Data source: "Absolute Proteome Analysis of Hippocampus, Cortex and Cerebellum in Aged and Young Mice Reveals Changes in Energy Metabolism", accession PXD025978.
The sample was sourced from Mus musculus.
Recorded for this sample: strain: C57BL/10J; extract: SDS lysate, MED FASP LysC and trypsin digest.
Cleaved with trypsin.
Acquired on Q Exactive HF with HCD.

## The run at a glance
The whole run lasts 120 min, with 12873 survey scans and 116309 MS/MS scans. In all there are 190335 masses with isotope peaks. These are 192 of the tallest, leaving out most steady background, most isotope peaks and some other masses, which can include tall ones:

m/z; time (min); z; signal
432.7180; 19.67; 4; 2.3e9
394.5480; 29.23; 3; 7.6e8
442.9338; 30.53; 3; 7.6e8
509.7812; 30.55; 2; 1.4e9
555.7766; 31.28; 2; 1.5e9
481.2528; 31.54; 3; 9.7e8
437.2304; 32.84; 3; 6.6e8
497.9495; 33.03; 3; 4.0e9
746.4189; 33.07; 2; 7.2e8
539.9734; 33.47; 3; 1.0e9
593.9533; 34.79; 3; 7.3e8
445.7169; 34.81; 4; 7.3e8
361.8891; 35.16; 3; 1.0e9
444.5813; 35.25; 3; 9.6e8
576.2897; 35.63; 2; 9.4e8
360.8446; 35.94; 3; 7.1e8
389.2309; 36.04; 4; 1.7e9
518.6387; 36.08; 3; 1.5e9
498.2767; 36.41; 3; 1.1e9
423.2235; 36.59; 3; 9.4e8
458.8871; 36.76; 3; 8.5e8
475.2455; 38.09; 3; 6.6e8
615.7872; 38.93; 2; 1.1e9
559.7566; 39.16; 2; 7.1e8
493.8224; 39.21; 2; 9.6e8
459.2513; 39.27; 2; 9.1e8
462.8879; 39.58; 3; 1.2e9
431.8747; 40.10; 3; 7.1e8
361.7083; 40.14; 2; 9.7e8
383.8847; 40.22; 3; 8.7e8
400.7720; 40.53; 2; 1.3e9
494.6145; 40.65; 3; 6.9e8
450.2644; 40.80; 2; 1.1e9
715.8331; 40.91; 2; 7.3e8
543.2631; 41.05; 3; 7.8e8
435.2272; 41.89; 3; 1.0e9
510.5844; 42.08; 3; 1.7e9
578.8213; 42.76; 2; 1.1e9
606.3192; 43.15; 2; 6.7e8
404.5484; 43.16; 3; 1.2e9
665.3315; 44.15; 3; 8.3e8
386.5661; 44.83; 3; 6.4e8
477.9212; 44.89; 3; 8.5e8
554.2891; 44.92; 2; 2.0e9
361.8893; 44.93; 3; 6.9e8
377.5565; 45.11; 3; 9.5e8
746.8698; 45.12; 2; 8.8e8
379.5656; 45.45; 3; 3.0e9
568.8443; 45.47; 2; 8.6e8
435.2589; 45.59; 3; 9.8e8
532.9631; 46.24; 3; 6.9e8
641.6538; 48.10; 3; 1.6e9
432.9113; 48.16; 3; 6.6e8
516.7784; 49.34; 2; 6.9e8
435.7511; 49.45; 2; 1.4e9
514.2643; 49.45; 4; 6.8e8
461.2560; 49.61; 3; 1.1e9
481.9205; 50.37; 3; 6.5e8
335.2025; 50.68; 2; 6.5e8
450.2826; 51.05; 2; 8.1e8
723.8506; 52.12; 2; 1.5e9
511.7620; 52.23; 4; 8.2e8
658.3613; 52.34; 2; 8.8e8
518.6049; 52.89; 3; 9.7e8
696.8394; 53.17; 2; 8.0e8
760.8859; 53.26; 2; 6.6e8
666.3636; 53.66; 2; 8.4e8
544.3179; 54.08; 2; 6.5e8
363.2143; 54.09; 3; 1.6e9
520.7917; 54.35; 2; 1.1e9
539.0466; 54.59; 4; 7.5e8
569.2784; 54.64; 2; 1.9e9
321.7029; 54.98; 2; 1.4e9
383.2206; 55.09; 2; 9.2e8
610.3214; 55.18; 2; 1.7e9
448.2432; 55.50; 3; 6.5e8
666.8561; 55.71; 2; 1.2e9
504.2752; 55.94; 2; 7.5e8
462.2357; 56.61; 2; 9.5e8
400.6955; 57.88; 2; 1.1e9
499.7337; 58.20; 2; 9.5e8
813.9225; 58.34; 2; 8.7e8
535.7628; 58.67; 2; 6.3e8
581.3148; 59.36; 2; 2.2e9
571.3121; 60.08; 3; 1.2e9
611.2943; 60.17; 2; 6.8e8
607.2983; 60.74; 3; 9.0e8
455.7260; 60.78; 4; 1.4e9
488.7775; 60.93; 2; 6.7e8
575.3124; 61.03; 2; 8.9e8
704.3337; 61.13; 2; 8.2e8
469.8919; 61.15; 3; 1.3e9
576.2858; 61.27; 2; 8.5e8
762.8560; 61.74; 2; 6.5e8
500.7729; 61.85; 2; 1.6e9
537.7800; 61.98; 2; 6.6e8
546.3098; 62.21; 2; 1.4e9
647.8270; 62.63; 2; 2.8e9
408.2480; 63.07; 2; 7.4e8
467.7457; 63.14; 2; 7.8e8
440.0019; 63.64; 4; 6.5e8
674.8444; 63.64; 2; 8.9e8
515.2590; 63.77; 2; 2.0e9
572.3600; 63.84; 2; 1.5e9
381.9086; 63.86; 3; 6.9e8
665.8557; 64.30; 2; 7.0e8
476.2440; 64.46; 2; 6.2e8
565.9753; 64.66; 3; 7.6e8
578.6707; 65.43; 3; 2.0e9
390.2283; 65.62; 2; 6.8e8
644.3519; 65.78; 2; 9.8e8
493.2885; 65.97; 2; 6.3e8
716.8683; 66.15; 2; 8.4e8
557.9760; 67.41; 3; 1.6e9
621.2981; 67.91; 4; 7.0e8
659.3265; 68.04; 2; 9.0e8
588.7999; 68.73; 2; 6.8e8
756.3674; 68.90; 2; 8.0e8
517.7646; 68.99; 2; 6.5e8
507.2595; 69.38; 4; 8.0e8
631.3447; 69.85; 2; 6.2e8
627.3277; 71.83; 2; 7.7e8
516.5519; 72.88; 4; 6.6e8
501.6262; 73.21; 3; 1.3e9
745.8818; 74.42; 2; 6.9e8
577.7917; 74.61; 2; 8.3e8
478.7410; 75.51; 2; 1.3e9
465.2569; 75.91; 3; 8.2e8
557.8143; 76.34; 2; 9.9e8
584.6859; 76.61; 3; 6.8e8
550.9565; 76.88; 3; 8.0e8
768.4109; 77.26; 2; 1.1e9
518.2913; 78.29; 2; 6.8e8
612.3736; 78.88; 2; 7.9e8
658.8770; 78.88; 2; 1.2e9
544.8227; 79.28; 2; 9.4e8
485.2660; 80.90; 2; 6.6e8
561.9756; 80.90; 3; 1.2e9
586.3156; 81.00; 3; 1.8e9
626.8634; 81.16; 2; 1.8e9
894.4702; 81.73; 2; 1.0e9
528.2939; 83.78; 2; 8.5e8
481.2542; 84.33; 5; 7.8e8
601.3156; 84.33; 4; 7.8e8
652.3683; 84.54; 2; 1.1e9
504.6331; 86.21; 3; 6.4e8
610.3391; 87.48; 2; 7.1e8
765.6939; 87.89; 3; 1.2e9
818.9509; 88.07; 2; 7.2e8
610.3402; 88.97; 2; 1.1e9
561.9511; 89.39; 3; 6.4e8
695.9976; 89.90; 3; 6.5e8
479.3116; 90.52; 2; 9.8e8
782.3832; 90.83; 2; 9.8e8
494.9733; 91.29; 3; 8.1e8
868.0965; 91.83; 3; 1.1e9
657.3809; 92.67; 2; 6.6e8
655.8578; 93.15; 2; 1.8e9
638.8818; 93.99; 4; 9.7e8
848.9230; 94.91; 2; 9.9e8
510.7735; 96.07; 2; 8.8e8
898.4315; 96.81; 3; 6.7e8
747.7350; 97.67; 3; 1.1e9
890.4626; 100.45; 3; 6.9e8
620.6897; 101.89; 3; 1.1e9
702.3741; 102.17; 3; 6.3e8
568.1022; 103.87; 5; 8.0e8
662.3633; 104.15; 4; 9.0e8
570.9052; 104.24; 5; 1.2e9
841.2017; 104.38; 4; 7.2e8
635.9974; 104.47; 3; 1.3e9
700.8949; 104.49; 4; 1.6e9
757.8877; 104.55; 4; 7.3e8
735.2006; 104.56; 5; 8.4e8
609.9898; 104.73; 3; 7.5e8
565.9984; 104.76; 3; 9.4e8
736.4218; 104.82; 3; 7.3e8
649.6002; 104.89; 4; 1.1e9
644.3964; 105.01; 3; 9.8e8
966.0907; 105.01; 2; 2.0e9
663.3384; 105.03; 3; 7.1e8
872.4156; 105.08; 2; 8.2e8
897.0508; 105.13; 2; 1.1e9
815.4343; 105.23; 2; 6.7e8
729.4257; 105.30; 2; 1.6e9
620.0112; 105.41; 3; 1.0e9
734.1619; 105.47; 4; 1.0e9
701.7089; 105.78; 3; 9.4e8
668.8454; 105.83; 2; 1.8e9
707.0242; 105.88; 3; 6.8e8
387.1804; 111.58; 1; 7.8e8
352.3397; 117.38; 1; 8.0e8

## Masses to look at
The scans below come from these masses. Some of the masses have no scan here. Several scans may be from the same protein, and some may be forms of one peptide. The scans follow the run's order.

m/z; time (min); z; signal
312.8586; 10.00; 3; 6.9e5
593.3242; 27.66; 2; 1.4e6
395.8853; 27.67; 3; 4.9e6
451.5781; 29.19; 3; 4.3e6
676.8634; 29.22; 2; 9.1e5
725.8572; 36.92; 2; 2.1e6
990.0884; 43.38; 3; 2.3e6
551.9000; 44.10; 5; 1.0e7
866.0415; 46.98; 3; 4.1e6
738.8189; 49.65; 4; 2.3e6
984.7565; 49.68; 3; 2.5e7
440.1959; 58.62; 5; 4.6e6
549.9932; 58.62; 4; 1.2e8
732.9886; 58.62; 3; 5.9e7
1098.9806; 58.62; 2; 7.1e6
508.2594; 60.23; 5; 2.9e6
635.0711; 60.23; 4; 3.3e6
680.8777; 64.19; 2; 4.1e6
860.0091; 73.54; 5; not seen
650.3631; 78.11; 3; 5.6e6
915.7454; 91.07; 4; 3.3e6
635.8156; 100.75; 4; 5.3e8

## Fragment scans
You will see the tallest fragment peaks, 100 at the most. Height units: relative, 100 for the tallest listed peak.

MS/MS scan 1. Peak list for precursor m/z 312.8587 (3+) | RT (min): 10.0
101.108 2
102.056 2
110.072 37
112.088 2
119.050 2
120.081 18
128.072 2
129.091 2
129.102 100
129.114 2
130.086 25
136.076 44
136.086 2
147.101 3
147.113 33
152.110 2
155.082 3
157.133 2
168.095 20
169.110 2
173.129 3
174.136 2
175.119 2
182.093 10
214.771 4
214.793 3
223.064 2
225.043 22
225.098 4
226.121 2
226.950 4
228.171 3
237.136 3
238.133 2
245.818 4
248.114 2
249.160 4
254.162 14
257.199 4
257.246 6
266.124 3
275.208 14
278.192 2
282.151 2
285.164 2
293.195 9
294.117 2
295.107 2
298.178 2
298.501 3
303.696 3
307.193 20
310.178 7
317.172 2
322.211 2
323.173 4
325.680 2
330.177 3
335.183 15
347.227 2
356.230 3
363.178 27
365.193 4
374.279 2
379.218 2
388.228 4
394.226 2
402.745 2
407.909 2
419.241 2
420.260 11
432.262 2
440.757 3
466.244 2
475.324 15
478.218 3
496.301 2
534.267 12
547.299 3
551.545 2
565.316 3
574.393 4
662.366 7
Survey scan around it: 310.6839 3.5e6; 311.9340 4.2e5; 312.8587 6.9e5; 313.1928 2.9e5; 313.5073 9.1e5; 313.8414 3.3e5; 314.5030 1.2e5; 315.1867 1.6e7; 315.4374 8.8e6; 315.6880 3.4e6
Assignment: PGAHVTVKK
Probability: 99%
Peak identities: {"129.102": "y1-H2O", "110.072": "H immonium", "147.113": "y1", "363.178": "b4", "130.086": "y1-NH3", "335.183": "a4", "475.324": "y4", "275.208": "y2", "420.260": "y8(2+)", "182.093": "b4(2+)", "662.366": "b7", "574.393": "y5", "365.193": "int GAHV", "257.199": "y2-H2O", "266.124": "int GAH", "356.230": "y6(2+)", "155.082": "b2", "347.227": "y6-H2O(2+)", "374.279": "y3", "101.108": "K immonium", "226.121": "b3", "282.151": "b6(2+)"}

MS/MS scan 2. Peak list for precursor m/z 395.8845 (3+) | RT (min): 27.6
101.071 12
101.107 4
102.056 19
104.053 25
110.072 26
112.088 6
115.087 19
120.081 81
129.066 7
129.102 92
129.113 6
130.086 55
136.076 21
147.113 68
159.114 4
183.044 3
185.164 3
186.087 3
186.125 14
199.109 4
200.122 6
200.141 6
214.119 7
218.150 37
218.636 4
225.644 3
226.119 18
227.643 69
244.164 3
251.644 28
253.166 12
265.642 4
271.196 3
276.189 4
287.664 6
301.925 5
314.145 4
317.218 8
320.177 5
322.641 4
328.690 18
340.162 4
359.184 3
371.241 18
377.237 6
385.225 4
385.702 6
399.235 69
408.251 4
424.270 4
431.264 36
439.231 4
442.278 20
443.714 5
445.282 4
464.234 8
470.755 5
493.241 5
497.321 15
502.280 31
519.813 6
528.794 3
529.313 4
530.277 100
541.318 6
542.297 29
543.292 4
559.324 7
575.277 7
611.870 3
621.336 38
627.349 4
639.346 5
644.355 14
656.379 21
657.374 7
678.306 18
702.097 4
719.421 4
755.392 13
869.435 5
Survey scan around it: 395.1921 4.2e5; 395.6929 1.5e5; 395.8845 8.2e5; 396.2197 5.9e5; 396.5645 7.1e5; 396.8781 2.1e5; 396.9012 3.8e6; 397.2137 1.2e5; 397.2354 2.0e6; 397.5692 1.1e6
Assignment: IREMPQNVAK
Probability: 99%
Peak identities: {"530.277": "b4", "129.102": "y1-H2O", "399.235": "b3", "147.113": "y1", "130.086": "y1-NH3", "218.150": "y2", "431.264": "y4", "502.280": "a4", "542.297": "y5-NH3", "104.053": "M immonium", "656.379": "y6", "102.056": "E immonium", "328.690": "y6(2+)", "226.119": "int PQ", "371.241": "a3", "186.125": "int NV-CO", "755.392": "b6", "101.071": "Q immonium", "253.166": "b2-NH3", "317.218": "y3", "559.324": "y5", "214.119": "int NV", "200.141": "y2-H2O", "385.702": "y7-NH3(2+)", "112.088": "R-NH3 immonium", "200.122": "b3(2+)", "129.113": "R immonium", "320.177": "y6-NH3(2+)", "869.435": "b7", "639.346": "y6-NH3", "159.114": "y3(2+)", "340.162": "int PQN", "439.231": "int PQNV", "265.642": "b4(2+)", "101.107": "K immonium"}

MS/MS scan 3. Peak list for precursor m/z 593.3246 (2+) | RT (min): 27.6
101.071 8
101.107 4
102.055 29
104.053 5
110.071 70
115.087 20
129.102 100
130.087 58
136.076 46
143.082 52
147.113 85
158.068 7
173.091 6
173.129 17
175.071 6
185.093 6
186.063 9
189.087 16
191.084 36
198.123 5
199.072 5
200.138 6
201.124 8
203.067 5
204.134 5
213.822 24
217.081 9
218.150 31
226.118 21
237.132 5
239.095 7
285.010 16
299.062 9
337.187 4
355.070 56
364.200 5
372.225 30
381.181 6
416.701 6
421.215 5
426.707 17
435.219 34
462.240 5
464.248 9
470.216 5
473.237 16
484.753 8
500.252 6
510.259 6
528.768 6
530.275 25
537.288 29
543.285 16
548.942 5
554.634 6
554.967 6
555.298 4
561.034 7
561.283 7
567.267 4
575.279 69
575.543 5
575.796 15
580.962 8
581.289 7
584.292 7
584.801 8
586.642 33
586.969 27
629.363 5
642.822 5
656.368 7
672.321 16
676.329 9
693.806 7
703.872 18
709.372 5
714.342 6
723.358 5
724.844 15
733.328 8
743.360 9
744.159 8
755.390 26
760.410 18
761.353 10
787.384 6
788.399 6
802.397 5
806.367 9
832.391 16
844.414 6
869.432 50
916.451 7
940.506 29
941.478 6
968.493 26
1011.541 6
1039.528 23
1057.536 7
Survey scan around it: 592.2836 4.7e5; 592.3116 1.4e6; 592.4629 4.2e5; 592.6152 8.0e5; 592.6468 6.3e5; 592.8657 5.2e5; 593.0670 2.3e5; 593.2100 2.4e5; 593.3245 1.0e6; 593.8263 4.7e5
Same neutral mass as scan 2, in a different charge state and at about the same time. Shared peaks include that scan's b4, b6, b7, y1, y2 and y6.
Assignment: IREMPQNVAK
Probability: 98%
Peak identities: {"129.102": "y1-H2O", "147.113": "y1", "130.087": "y1-NH3", "869.432": "b7", "435.219": "b7(2+)", "218.150": "y2", "102.055": "E immonium", "940.506": "a8", "968.493": "b8", "755.390": "b6", "530.275": "b4", "1039.528": "b9", "426.707": "b7-NH3(2+)", "201.124": "y2-NH3", "101.071": "Q immonium", "484.753": "b8(2+)", "584.801": "precursor-NH3(2+)", "656.368": "y6", "916.451": "y8", "200.138": "y2-H2O", "1011.541": "a9", "104.053": "M immonium", "101.107": "K immonium"}

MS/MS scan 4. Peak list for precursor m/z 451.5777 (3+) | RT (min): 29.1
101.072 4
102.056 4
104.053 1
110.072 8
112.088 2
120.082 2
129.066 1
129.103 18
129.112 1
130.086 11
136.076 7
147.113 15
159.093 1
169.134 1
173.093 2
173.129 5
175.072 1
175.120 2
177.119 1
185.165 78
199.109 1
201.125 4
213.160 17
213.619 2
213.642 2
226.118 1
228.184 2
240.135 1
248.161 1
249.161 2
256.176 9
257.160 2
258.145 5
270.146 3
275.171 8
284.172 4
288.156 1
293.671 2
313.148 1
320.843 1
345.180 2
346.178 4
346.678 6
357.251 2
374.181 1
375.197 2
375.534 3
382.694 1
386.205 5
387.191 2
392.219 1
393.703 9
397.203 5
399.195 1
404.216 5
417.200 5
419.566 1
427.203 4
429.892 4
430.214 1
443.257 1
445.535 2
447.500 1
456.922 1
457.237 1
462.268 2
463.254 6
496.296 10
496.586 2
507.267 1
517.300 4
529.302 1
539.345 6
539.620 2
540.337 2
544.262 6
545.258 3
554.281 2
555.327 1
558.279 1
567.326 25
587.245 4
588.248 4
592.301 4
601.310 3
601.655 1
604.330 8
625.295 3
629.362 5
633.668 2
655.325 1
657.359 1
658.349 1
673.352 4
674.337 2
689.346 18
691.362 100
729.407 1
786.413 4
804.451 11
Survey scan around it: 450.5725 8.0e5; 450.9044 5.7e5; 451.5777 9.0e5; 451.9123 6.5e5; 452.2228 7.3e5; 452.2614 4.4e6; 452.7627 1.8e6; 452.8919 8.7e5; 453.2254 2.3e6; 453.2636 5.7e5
Assignment: RPLEAPPEAGSTK
Probability: 99%
Peak identities: {"567.326": "b5", "689.346": "y7", "129.103": "y1-H2O", "147.113": "y1", "130.086": "y1-NH3", "496.296": "b4", "393.703": "y8(2+)", "463.254": "y5", "786.413": "y8", "284.172": "b5(2+)", "592.301": "y6", "102.056": "E immonium", "345.180": "y7(2+)", "112.088": "R-NH3 immonium", "175.120": "b3-H2O(2+)", "159.093": "y3-H2O(2+)", "248.161": "y2", "240.135": "b4-NH3(2+)", "392.219": "y4", "129.112": "a1"}
Another precursor seems to contribute: VISSIEQK, 2+, precursor 452.26. Ions: b2 213.160, y2 275.171, y3 404.216, y4 517.300, y5 604.330, y6 691.362, y7 804.451

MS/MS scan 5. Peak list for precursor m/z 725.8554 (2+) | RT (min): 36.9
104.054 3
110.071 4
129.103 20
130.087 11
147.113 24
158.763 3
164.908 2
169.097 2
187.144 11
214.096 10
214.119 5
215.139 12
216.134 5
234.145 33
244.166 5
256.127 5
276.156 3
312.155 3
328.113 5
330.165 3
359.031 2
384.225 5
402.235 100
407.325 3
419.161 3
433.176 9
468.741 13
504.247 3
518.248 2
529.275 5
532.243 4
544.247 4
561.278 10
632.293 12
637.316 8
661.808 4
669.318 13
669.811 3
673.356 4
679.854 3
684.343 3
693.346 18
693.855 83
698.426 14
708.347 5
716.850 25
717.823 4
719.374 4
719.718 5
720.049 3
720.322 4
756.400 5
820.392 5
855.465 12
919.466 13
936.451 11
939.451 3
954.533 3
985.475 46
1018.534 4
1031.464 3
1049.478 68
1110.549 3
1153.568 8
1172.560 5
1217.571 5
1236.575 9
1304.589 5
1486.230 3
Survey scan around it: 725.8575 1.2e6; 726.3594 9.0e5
Assignment: LTDCVVM(ox)RDPASK
Probability: 99%
Peak identities: {"402.235": "y4", "693.855": "precursor-CH4SO(2+)", "1049.478": "b9", "985.475": "b9-CH4SO", "234.145": "y2", "716.850": "precursor-H2O(2+)", "147.113": "y1", "129.103": "y1-H2O", "669.318": "y12(2+)", "919.466": "y8", "215.139": "b2", "855.465": "y8-CH4SO", "130.087": "y1-NH3", "187.144": "a2", "561.278": "y10(2+)", "1236.575": "y11", "433.176": "b4", "637.316": "y12-CH4SO(2+)", "1153.568": "b11-CH4SO", "216.134": "y2-H2O", "1304.589": "b12", "1217.571": "b11", "820.392": "y7", "756.400": "y7-CH4SO", "256.127": "int PAS", "384.225": "y4-H2O", "529.275": "y10-CH4SO(2+)", "532.243": "b5", "673.356": "y6", "1018.534": "y9", "312.155": "b3-H2O", "330.165": "b3", "1031.464": "b9-H2O", "504.247": "a5", "954.533": "y9-CH4SO", "419.161": "int TDCV", "104.054": "M immonium", "169.097": "int PA"}

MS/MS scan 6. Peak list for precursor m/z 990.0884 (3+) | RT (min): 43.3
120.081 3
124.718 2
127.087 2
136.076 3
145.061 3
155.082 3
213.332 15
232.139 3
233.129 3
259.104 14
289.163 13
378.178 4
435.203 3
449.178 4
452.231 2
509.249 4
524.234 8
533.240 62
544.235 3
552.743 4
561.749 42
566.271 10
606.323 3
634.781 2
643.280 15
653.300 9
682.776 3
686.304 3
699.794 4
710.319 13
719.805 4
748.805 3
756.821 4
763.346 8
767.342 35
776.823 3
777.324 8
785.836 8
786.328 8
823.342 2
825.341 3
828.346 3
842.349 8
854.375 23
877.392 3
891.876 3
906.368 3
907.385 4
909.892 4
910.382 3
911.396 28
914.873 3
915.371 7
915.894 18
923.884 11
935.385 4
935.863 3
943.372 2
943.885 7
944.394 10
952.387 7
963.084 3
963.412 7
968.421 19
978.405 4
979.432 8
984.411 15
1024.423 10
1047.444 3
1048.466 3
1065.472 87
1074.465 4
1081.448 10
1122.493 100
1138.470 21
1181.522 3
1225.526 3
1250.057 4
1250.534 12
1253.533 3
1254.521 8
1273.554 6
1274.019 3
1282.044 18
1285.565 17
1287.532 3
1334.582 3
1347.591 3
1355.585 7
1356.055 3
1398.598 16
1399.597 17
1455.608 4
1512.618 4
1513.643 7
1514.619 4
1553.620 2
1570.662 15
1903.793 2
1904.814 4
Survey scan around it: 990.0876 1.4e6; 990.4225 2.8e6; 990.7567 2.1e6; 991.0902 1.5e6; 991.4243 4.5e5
Assignment: SGNFGGSRNM(ox)GGPYGGGNYGPGGSGGSGGYGGR
Probability: 99%
Peak identities: {"1122.493": "y14", "1065.472": "y13", "533.240": "y13(2+)", "561.749": "y14(2+)", "767.342": "y9", "911.396": "y11", "854.375": "y10", "1138.470": "b12", "968.421": "y12", "1282.044": "y29(2+)", "915.894": "y21(2+)", "1399.597": "y16", "1285.565": "y15", "1398.598": "b14", "984.411": "precursor-NH3(3+)", "1570.662": "y19", "643.280": "y15(2+)", "259.104": "b3", "710.319": "y8", "289.163": "y3", "923.884": "b19(2+)", "1081.448": "b11", "566.271": "y6", "1024.423": "b10", "944.394": "y22(2+)", "653.300": "y7", "842.349": "b18(2+)", "763.346": "b8", "524.234": "y13-H2O(2+)", "777.324": "y19-NH3(2+)", "785.836": "y19(2+)", "952.387": "b20(2+)", "915.371": "b19-NH3(2+)", "1355.585": "y30(2+)", "943.885": "b20-NH3(2+)", "1513.643": "y18", "1074.465": "b12-CH4SO", "756.821": "b16(2+)", "1512.618": "b16", "907.385": "y21-NH3(2+)", "552.743": "y14-H2O(2+)", "509.249": "y5", "1455.608": "b15", "699.794": "b14(2+)", "776.823": "b17-NH3(2+)", "877.392": "b9", "136.076": "Y immonium", "914.873": "b19-H2O(2+)", "1253.533": "y28(2+)", "1334.582": "b14-CH4SO", "155.082": "int GP", "145.061": "b2", "232.139": "y2", "120.081": "F immonium", "435.203": "y4-NH3", "748.805": "y18-NH3(2+)", "1903.793": "b20", "452.231": "y4", "1553.620": "y19-NH3", "127.087": "int GP-CO"}

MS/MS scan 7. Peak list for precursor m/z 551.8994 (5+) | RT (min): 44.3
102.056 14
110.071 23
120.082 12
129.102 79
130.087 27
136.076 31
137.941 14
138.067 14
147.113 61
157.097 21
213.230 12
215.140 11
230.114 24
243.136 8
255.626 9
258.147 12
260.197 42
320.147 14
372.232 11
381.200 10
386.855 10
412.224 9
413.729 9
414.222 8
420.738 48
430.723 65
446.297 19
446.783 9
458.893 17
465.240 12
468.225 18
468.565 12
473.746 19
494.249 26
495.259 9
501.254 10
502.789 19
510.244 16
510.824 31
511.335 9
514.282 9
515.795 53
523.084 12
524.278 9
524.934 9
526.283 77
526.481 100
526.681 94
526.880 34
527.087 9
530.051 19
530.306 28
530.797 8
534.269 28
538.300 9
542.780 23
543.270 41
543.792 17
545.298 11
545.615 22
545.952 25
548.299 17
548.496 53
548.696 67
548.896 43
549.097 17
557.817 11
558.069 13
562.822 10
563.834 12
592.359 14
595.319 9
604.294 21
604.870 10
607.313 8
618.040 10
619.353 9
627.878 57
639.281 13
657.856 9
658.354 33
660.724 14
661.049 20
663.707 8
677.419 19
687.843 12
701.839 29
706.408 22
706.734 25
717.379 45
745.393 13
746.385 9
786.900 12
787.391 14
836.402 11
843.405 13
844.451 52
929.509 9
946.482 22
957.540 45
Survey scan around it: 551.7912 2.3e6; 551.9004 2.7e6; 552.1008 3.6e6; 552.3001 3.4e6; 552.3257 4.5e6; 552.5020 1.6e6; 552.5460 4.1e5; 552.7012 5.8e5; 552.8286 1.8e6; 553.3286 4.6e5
Assignment: unidentified

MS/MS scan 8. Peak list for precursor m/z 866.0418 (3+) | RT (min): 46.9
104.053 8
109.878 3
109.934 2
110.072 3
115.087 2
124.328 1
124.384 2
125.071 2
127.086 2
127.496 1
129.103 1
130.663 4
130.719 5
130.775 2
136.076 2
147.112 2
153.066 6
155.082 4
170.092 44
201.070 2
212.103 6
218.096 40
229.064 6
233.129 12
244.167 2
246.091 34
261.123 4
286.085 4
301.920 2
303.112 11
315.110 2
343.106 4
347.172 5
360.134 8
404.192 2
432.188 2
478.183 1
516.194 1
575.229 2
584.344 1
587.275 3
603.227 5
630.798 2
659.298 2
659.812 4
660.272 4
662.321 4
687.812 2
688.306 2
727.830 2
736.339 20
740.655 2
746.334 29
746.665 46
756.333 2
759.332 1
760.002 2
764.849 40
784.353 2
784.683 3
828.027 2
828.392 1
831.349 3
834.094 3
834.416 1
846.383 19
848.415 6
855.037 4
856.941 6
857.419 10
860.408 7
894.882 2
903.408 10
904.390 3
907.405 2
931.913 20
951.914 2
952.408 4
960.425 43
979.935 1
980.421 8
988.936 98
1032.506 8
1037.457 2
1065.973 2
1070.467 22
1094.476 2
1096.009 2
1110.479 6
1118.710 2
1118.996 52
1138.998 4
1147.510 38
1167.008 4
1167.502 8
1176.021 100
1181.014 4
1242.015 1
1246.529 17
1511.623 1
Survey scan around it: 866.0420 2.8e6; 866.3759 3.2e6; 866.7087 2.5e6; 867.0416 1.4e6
Assignment: NMGGPYGGGNYGPGGSGGSGGYGGRSRY
Probability: 99%
Peak identities: {"1176.021": "y26(2+)", "988.936": "y22(2+)", "1118.996": "y24(2+)", "960.425": "y21(2+)", "218.096": "a2", "764.849": "y17(2+)", "1147.510": "y25(2+)", "246.091": "b2", "1070.467": "y23(2+)", "736.339": "y16(2+)", "931.913": "y20(2+)", "846.383": "y18(2+)", "233.129": "int PY-CO", "303.112": "b3", "903.408": "y19(2+)", "980.421": "y22-NH3(2+)", "360.134": "b4", "104.053": "M immonium", "1167.502": "y26-NH3(2+)", "1110.479": "y24-NH3(2+)", "212.103": "int GGP", "229.064": "b2-NH3", "603.227": "b6-NH3", "1167.008": "y26-H2O(2+)", "1138.998": "y25-NH3(2+)", "261.123": "int PY", "155.082": "int GP", "343.106": "b4-NH3", "286.085": "b3-NH3", "587.275": "y12(2+)", "127.086": "int GP-CO", "727.830": "y16-NH3(2+)", "432.188": "int NYGP", "756.333": "y17-NH3(2+)", "894.882": "y19-NH3(2+)", "828.027": "y27(3+)", "687.812": "y15(2+)", "659.298": "y14(2+)", "951.914": "y21-NH3(2+)", "136.076": "Y immonium", "979.935": "y22-H2O(2+)"}

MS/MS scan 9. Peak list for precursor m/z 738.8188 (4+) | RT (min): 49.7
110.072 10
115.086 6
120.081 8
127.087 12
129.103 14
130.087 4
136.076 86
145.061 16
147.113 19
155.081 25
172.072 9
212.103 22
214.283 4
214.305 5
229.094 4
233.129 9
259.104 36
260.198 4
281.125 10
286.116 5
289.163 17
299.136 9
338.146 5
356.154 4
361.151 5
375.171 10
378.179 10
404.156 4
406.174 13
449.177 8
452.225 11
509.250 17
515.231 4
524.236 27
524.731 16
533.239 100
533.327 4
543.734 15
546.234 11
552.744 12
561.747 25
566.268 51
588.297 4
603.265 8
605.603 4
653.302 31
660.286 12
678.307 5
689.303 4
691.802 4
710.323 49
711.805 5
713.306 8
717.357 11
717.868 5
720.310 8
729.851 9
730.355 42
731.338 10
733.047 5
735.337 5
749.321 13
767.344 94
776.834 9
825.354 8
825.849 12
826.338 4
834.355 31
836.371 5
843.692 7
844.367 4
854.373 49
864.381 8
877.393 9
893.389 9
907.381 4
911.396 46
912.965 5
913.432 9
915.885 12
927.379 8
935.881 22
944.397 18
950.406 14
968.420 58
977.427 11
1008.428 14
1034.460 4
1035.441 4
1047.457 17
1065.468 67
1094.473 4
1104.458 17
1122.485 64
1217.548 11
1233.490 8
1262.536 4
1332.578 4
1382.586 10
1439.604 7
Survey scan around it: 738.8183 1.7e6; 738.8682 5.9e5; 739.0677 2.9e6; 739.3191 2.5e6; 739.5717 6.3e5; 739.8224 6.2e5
Compared with scan 6, the neutral mass is about 16.00 Da lighter. The peaks in common include scan 6's y5, y6, y7, y8, y9, y10, y11 and y12. Shifted by that mass, divided by the ion's charge: scan 6's b10 to 1008.428, b11 to 1065.468, b12 to 1122.485, b14 to 1382.586, b14(2+) to 691.802.
Assignment: SGNFGGSRNMGGPYGGGNYGPGGSGGSGGYGGR
Probability: 99%
Peak identities: {"767.344": "y9", "136.076": "Y immonium", "1065.468": "b11", "1122.485": "b12", "968.420": "y12", "566.268": "y6", "854.373": "y10", "710.323": "y8", "911.396": "y11", "259.104": "b3", "834.355": "b18(2+)", "653.302": "y7", "524.236": "y13-H2O(2+)", "561.747": "b12(2+)", "155.081": "int GP", "212.103": "int GGP", "935.881": "b20-NH3(2+)", "944.397": "b20(2+)", "1047.457": "b11-H2O", "289.163": "y3", "1104.458": "b12-H2O", "509.250": "y5", "524.731": "y13-NH3(2+)", "145.061": "b2", "1008.428": "b10", "950.406": "y12-H2O", "406.174": "b4", "552.744": "b12-H2O(2+)", "915.885": "b19(2+)", "825.849": "b18-NH3(2+)", "127.087": "int GP-CO", "546.234": "int PYGGGN", "452.225": "y4", "1382.586": "b14", "378.179": "a4", "375.171": "y9-H2O(2+)", "776.834": "y19-H2O(2+)", "893.389": "y11-H2O", "172.072": "int GN", "299.136": "int PGGS", "877.393": "b9", "120.081": "F immonium", "720.310": "b15(2+)", "825.354": "b18-H2O(2+)", "1439.604": "b15", "286.116": "int GGGN", "836.371": "y10-H2O", "711.805": "b15-NH3(2+)", "691.802": "b14(2+)", "907.381": "b19-NH3(2+)", "229.094": "int GGN"}

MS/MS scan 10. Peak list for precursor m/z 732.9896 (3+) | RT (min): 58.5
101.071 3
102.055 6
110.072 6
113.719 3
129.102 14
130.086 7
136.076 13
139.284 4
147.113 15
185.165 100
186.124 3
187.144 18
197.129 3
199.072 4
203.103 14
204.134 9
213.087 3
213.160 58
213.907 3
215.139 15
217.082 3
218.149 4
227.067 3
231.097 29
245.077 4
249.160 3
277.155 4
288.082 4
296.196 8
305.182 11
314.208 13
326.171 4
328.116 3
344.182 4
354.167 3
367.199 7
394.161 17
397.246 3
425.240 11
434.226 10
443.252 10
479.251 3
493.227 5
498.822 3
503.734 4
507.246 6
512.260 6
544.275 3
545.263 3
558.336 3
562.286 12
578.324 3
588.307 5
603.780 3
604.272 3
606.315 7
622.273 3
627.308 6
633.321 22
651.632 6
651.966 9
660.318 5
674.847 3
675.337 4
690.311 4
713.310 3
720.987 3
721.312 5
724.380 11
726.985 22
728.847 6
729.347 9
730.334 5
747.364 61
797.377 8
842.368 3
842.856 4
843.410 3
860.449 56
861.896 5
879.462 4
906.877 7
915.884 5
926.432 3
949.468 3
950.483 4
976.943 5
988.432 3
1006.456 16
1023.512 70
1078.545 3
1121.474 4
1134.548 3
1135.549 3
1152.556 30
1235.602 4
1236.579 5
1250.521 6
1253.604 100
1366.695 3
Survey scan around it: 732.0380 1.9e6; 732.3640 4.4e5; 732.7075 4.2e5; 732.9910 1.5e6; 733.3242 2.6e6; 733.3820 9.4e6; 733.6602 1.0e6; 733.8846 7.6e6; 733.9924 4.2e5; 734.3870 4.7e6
Assignment: EDTEEHHLRDYFEEYGK
Probability: 90%
Peak identities: {"726.985": "precursor-H2O(3+)", "147.113": "y1", "129.102": "y1-H2O", "136.076": "Y immonium", "204.134": "y2", "651.966": "y15(3+)+i", "729.347": "y11(2+)+i", "797.377": "y12(2+)", "367.199": "y3", "906.877": "b14-H2O(2+)", "130.086": "y1-NH3", "728.847": "y11(2+)", "110.072": "H immonium", "102.055": "a1", "651.632": "y15(3+)", "861.896": "y13(2+)", "976.943": "y15(2+)", "915.884": "b14(2+)", "660.318": "y10(2+)", "842.856": "b13-NH3(2+)", "245.077": "b2", "328.116": "b3-H2O", "217.082": "a2", "227.067": "b2-H2O", "186.124": "y2-H2O", "603.780": "y9(2+)", "713.310": "b11(2+)"}

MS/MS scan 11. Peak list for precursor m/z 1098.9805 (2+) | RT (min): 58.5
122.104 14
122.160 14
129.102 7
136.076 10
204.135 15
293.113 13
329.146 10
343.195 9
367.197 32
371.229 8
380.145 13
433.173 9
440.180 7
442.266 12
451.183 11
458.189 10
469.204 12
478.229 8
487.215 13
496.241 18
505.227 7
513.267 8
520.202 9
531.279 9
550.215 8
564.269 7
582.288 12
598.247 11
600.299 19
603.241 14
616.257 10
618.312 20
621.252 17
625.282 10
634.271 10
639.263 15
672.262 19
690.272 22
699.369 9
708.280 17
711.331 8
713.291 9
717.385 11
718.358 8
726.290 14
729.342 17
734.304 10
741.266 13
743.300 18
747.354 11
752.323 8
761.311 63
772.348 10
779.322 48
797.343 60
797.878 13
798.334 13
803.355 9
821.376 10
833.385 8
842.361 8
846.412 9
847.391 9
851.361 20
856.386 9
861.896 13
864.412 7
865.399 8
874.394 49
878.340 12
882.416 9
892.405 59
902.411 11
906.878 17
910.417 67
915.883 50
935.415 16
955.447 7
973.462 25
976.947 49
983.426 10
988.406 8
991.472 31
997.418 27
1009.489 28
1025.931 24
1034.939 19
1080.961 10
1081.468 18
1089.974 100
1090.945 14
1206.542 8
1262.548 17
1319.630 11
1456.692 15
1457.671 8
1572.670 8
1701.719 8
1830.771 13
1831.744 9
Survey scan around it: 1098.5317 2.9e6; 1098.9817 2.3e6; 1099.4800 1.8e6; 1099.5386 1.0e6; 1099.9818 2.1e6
The same neutral mass as scan 10, at another charge and at about the same time. Recurring here: that scan's b14(2+), y2, y3, y13(2+) and y15(2+).
Assignment: EDTEEHHLRDYFEEYGK
Probability: 99%
Peak identities: {"1089.974": "precursor-H2O(2+)", "915.883": "b14(2+)", "976.947": "y15(2+)", "367.197": "y3", "997.418": "b15(2+)", "1025.931": "b16(2+)", "851.361": "b13(2+)", "496.241": "y4", "906.878": "b14-H2O(2+)", "1262.548": "b10", "935.415": "y7", "1456.692": "y11", "204.135": "y2", "861.896": "y13(2+)", "741.266": "b6", "1830.771": "b14", "878.340": "b7", "1319.630": "y10", "772.348": "y6", "136.076": "Y immonium", "625.282": "y5", "1206.542": "y9", "1701.719": "b13", "988.406": "b15-H2O(2+)", "842.361": "b13-H2O(2+)", "1572.670": "b12", "478.229": "y4-H2O", "440.180": "int YFE", "129.102": "y1-H2O"}

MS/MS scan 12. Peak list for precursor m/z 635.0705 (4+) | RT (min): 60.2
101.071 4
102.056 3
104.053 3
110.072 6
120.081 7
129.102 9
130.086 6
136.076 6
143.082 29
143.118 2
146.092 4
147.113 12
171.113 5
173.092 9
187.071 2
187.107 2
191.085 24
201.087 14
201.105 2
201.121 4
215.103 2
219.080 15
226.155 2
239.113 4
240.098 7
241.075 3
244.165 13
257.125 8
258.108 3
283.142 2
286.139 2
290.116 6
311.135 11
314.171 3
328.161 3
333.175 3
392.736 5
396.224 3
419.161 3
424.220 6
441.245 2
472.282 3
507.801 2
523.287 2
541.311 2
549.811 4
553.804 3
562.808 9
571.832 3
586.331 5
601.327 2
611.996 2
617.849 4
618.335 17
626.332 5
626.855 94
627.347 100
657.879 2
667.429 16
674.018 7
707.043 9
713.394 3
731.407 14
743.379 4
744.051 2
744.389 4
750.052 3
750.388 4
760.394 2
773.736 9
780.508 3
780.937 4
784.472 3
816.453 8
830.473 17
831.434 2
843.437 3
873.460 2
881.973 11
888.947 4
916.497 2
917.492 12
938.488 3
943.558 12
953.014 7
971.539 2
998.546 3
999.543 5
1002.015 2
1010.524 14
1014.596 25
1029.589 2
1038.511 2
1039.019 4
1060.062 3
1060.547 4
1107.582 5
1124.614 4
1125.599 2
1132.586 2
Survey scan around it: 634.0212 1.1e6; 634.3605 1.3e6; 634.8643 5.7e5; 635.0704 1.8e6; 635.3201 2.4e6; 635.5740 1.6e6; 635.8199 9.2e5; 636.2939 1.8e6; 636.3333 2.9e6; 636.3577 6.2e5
Assignment: SMAEVDAAMAARPHSIDGRVVEPK
Probability: 99%
Peak identities: {"191.085": "a2", "219.080": "b2", "1010.524": "y19(2+)", "244.165": "y2", "147.113": "y1", "917.492": "y17(2+)", "881.973": "y16(2+)", "707.043": "y20(3+)", "773.736": "y22(3+)", "129.102": "y1-H2O", "816.453": "y15(2+)", "674.018": "y19(3+)", "953.014": "y18(2+)", "110.072": "H immonium", "290.116": "b3", "130.086": "y1-NH3", "392.736": "y7(2+)", "750.388": "y21(3+)+i", "780.937": "y14(2+)", "784.472": "y7", "419.161": "b4", "258.108": "int DAA", "1060.062": "y20(2+)", "102.056": "E immonium", "750.052": "y21(3+)", "472.282": "y4", "104.053": "M immonium", "873.460": "y16-NH3(2+)", "1002.015": "y19-NH3(2+)", "226.155": "y2-H2O", "286.139": "int VDA", "187.107": "y3(2+)", "441.245": "y8-H2O(2+)", "541.311": "y10-H2O(2+)", "611.996": "y17(3+)"}

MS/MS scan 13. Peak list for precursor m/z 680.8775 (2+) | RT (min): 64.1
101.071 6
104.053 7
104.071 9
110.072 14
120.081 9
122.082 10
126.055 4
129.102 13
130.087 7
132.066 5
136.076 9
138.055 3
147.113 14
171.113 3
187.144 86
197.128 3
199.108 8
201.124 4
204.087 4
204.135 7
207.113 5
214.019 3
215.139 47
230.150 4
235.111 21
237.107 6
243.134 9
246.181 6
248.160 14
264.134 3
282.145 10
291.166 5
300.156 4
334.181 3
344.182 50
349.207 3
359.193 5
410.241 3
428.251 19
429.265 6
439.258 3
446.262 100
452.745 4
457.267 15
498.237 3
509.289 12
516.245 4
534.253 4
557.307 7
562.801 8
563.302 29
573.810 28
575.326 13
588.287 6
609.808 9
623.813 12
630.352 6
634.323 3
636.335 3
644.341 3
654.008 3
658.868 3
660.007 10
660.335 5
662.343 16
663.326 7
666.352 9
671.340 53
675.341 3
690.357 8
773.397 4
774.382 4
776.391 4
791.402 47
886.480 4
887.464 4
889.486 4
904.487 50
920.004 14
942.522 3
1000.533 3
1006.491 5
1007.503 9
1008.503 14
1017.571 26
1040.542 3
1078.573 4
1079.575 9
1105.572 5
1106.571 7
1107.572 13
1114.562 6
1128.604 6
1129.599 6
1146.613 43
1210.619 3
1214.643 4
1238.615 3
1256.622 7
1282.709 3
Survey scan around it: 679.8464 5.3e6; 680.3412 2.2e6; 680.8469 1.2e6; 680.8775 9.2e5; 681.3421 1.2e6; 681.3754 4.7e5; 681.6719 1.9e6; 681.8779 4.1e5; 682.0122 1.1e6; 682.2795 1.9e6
Assignment: TIEIITDRQSGK
Probability: 99%
Peak identities: {"187.144": "a2", "904.487": "y8", "344.182": "b3", "215.139": "b2", "791.402": "y7", "1146.613": "y10", "573.810": "y10(2+)", "1017.571": "y9", "457.267": "b4", "147.113": "y1", "575.326": "y5", "129.102": "y1-H2O", "509.289": "y9(2+)", "243.134": "int IE", "690.357": "y6", "130.087": "y1-NH3", "204.135": "y2", "1129.599": "y10-H2O+i", "101.071": "Q immonium", "1128.604": "y10-H2O", "630.352": "y11(2+)", "291.166": "y3", "886.480": "y8-H2O", "452.745": "y8(2+)", "773.397": "y7-H2O", "1214.643": "b11", "774.382": "y7-NH3", "887.464": "y8-NH3", "197.128": "b2-H2O", "439.258": "b4-H2O", "942.522": "b8"}

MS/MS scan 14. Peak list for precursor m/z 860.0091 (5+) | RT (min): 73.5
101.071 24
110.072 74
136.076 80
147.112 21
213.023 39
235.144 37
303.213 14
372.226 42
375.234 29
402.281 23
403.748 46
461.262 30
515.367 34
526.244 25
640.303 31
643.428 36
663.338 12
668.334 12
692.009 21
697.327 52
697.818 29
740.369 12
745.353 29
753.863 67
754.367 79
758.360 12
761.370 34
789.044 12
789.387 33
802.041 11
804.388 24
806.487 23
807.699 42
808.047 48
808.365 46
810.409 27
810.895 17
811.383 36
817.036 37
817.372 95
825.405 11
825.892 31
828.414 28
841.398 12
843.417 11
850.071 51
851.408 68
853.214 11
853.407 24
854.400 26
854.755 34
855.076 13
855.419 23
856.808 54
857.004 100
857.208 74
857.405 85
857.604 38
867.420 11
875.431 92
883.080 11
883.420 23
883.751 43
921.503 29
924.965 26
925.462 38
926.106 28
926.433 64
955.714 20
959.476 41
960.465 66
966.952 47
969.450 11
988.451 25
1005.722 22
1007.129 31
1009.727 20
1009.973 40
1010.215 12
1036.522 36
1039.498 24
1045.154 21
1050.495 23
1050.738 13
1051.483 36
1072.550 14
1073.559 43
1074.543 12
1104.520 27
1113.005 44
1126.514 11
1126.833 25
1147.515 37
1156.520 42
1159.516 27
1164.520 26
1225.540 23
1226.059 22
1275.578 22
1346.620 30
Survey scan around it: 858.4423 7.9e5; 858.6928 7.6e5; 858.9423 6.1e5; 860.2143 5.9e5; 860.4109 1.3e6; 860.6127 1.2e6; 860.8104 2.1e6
Assignment: unassigned

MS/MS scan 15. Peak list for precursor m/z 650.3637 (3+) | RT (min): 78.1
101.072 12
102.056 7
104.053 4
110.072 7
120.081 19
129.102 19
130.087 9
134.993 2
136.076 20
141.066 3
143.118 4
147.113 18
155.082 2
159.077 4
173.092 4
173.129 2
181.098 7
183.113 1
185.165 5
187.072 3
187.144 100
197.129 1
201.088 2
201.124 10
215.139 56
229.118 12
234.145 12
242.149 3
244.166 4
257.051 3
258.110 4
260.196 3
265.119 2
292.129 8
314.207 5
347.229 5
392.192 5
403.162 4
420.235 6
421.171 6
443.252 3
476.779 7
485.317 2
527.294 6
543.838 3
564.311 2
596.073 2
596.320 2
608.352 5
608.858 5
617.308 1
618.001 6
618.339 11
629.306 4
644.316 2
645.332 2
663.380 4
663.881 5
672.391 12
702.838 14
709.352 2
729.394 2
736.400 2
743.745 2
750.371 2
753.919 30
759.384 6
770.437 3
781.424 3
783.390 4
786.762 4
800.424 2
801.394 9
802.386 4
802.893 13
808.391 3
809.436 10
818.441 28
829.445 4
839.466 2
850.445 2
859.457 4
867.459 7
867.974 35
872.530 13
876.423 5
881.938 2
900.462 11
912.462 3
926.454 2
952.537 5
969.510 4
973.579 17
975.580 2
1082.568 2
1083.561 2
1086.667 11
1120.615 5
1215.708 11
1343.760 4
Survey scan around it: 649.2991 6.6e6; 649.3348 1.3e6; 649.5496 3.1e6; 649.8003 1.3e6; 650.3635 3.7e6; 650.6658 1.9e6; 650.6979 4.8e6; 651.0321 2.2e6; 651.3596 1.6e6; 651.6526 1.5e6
Assignment: TLVEYQELTGARIQISK
Probability: 99%
Peak identities: {"187.144": "a2", "215.139": "b2", "867.974": "y15(2+)", "753.919": "y13(2+)", "818.441": "y14(2+)", "136.076": "Y immonium", "129.102": "y1-H2O", "147.113": "y1", "973.579": "y9", "872.530": "y8", "229.118": "int VE", "234.145": "y2", "672.391": "y12(2+)", "101.072": "Q immonium", "1215.708": "y11", "1086.667": "y10", "809.436": "y14-H2O(2+)", "201.124": "int IS", "130.087": "y1-NH3", "292.129": "int YQ", "102.056": "E immonium", "421.171": "int EYQ", "347.229": "y3", "608.858": "y11(2+)+i", "663.881": "y12-H2O(2+)+i", "314.207": "b3", "608.352": "y11(2+)", "403.162": "int EYQ-H2O", "159.077": "int TG", "258.110": "int QE", "859.457": "y15-NH3(2+)", "1343.760": "y12", "663.380": "y12-H2O(2+)", "543.838": "y10(2+)", "443.252": "b4", "242.149": "int IQ", "141.066": "int TG-H2O", "173.129": "int IS-CO", "197.129": "b2-H2O", "183.113": "int IS-H2O"}

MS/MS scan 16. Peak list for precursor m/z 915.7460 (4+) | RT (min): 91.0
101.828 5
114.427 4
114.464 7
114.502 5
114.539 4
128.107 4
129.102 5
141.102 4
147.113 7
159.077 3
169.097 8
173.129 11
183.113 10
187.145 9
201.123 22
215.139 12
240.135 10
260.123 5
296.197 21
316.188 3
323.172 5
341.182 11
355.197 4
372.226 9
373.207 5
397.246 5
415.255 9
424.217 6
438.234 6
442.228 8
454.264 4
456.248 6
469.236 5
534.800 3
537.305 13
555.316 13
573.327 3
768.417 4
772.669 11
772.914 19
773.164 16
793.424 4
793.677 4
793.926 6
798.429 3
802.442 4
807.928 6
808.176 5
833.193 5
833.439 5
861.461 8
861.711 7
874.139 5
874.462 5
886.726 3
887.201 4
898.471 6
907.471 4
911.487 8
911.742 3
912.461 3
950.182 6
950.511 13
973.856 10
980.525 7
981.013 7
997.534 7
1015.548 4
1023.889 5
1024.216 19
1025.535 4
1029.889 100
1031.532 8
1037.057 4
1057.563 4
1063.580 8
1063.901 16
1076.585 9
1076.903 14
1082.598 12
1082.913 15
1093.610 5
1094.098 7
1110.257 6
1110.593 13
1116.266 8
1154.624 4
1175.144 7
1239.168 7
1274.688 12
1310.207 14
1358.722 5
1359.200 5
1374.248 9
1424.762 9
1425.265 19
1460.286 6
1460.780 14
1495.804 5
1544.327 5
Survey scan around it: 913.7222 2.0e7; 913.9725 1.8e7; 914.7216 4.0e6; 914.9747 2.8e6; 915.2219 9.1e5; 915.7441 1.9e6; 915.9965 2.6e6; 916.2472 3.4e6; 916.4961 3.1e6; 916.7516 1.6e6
Assignment: VTITGTPAATQAAQYLITQRITYEQGVRAANPQK
Probability: 99%
Peak identities: {"1029.889": "y28(3+)", "201.123": "b2", "296.197": "b3-H2O", "1425.265": "y25(2+)+i", "1310.207": "y23(2+)", "1460.780": "y26(2+)+i", "555.316": "b6-H2O", "950.511": "y25(3+)+i", "215.139": "int TI", "1274.688": "y22(2+)", "173.129": "a2", "341.182": "int TPAA", "240.135": "int PAA", "183.113": "b2-H2O", "973.856": "y26(3+)", "415.255": "b4", "1424.762": "y25(2+)", "187.145": "int TI-CO", "1374.248": "y24(2+)", "372.226": "y3", "1063.580": "y29(3+)", "911.487": "precursor-NH3(4+)", "169.097": "int PA", "1116.266": "y31(3+)", "1239.168": "y21(2+)", "980.525": "y17(2+)", "1175.144": "y20(2+)", "997.534": "y27(3+)", "147.113": "y1", "1460.286": "y26(2+)", "950.182": "y25(3+)", "397.246": "b4-H2O", "1544.327": "y28(2+)", "373.207": "int TITG", "129.102": "y1-H2O", "1093.610": "y19(2+)", "469.236": "y4-NH3", "1495.804": "y27(2+)", "260.123": "int TGT", "1037.057": "y18(2+)", "355.197": "y3-NH3", "141.102": "int PA-CO", "454.264": "b5-H2O", "159.077": "int TG", "316.188": "int TIT", "534.800": "y10(2+)", "911.742": "precursor-NH3(4+)+i", "573.327": "b6"}

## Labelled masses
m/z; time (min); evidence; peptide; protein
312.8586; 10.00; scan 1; PGAHVTVKK; Hnrnpa2b1
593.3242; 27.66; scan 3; IREMPQNVAK; Nova1
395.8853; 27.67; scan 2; IREMPQNVAK; Nova1
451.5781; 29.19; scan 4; RPLEAPPEAGSTK; Nova1
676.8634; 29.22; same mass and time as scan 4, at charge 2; RPLEAPPEAGSTK; Nova1
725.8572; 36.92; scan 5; LTDCVVM(ox)RDPASK; Hnrnpa2b1
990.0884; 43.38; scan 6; SGNFGGSRNM(ox)GGPYGGGNYGPGGSGGSGGYGGR; Hnrnpa2b1
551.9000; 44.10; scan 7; not assigned; -
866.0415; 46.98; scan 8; NMGGPYGGGNYGPGGSGGSGGYGGRSRY; Hnrnpa2b1
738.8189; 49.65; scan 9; SGNFGGSRNMGGPYGGGNYGPGGSGGSGGYGGR; Hnrnpa2b1
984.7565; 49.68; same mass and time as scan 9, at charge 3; SGNFGGSRNMGGPYGGGNYGPGGSGGSGGYGGR; Hnrnpa2b1
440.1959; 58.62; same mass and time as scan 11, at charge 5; EDTEEHHLRDYFEEYGK; Hnrnpa2b1
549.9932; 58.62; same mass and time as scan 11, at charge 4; EDTEEHHLRDYFEEYGK; Hnrnpa2b1
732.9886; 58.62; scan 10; EDTEEHHLRDYFEEYGK; Hnrnpa2b1
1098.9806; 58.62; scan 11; EDTEEHHLRDYFEEYGK; Hnrnpa2b1
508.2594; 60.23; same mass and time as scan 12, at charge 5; SMAEVDAAMAARPHSIDGRVVEPK; Hnrnpa2b1
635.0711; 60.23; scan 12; SMAEVDAAMAARPHSIDGRVVEPK; Hnrnpa2b1
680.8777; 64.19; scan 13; TIEIITDRQSGK; Hnrnpa2b1
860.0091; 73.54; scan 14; not assigned; -
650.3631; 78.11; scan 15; TLVEYQELTGARIQISK; Nova1 (or a close relative)
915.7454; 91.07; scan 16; VTITGTPAATQAAQYLITQRITYEQGVRAANPQK; Nova1
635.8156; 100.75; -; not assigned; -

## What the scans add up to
- Scans 1, 5, 6, 8, 9, 10, 11, 12 and 13: 7 peptides of Heterogeneous nuclear ribonucleoproteins A2/B1 (Hnrnpa2b1, O88569). These scans cover residues 47-59, 71-94, 105-113, 121-137, 140-151 and 318-353 of its 353 residues.
- Scans 2, 3, 4, 15 and 16: 4 peptides of RNA-binding protein Nova-1 (Nova1, Q9JKN6). These scans cover residues 28-40, 120-129, 443-459 and 472-505 of its 507 residues. 1 of the peptides could also come from a close relative.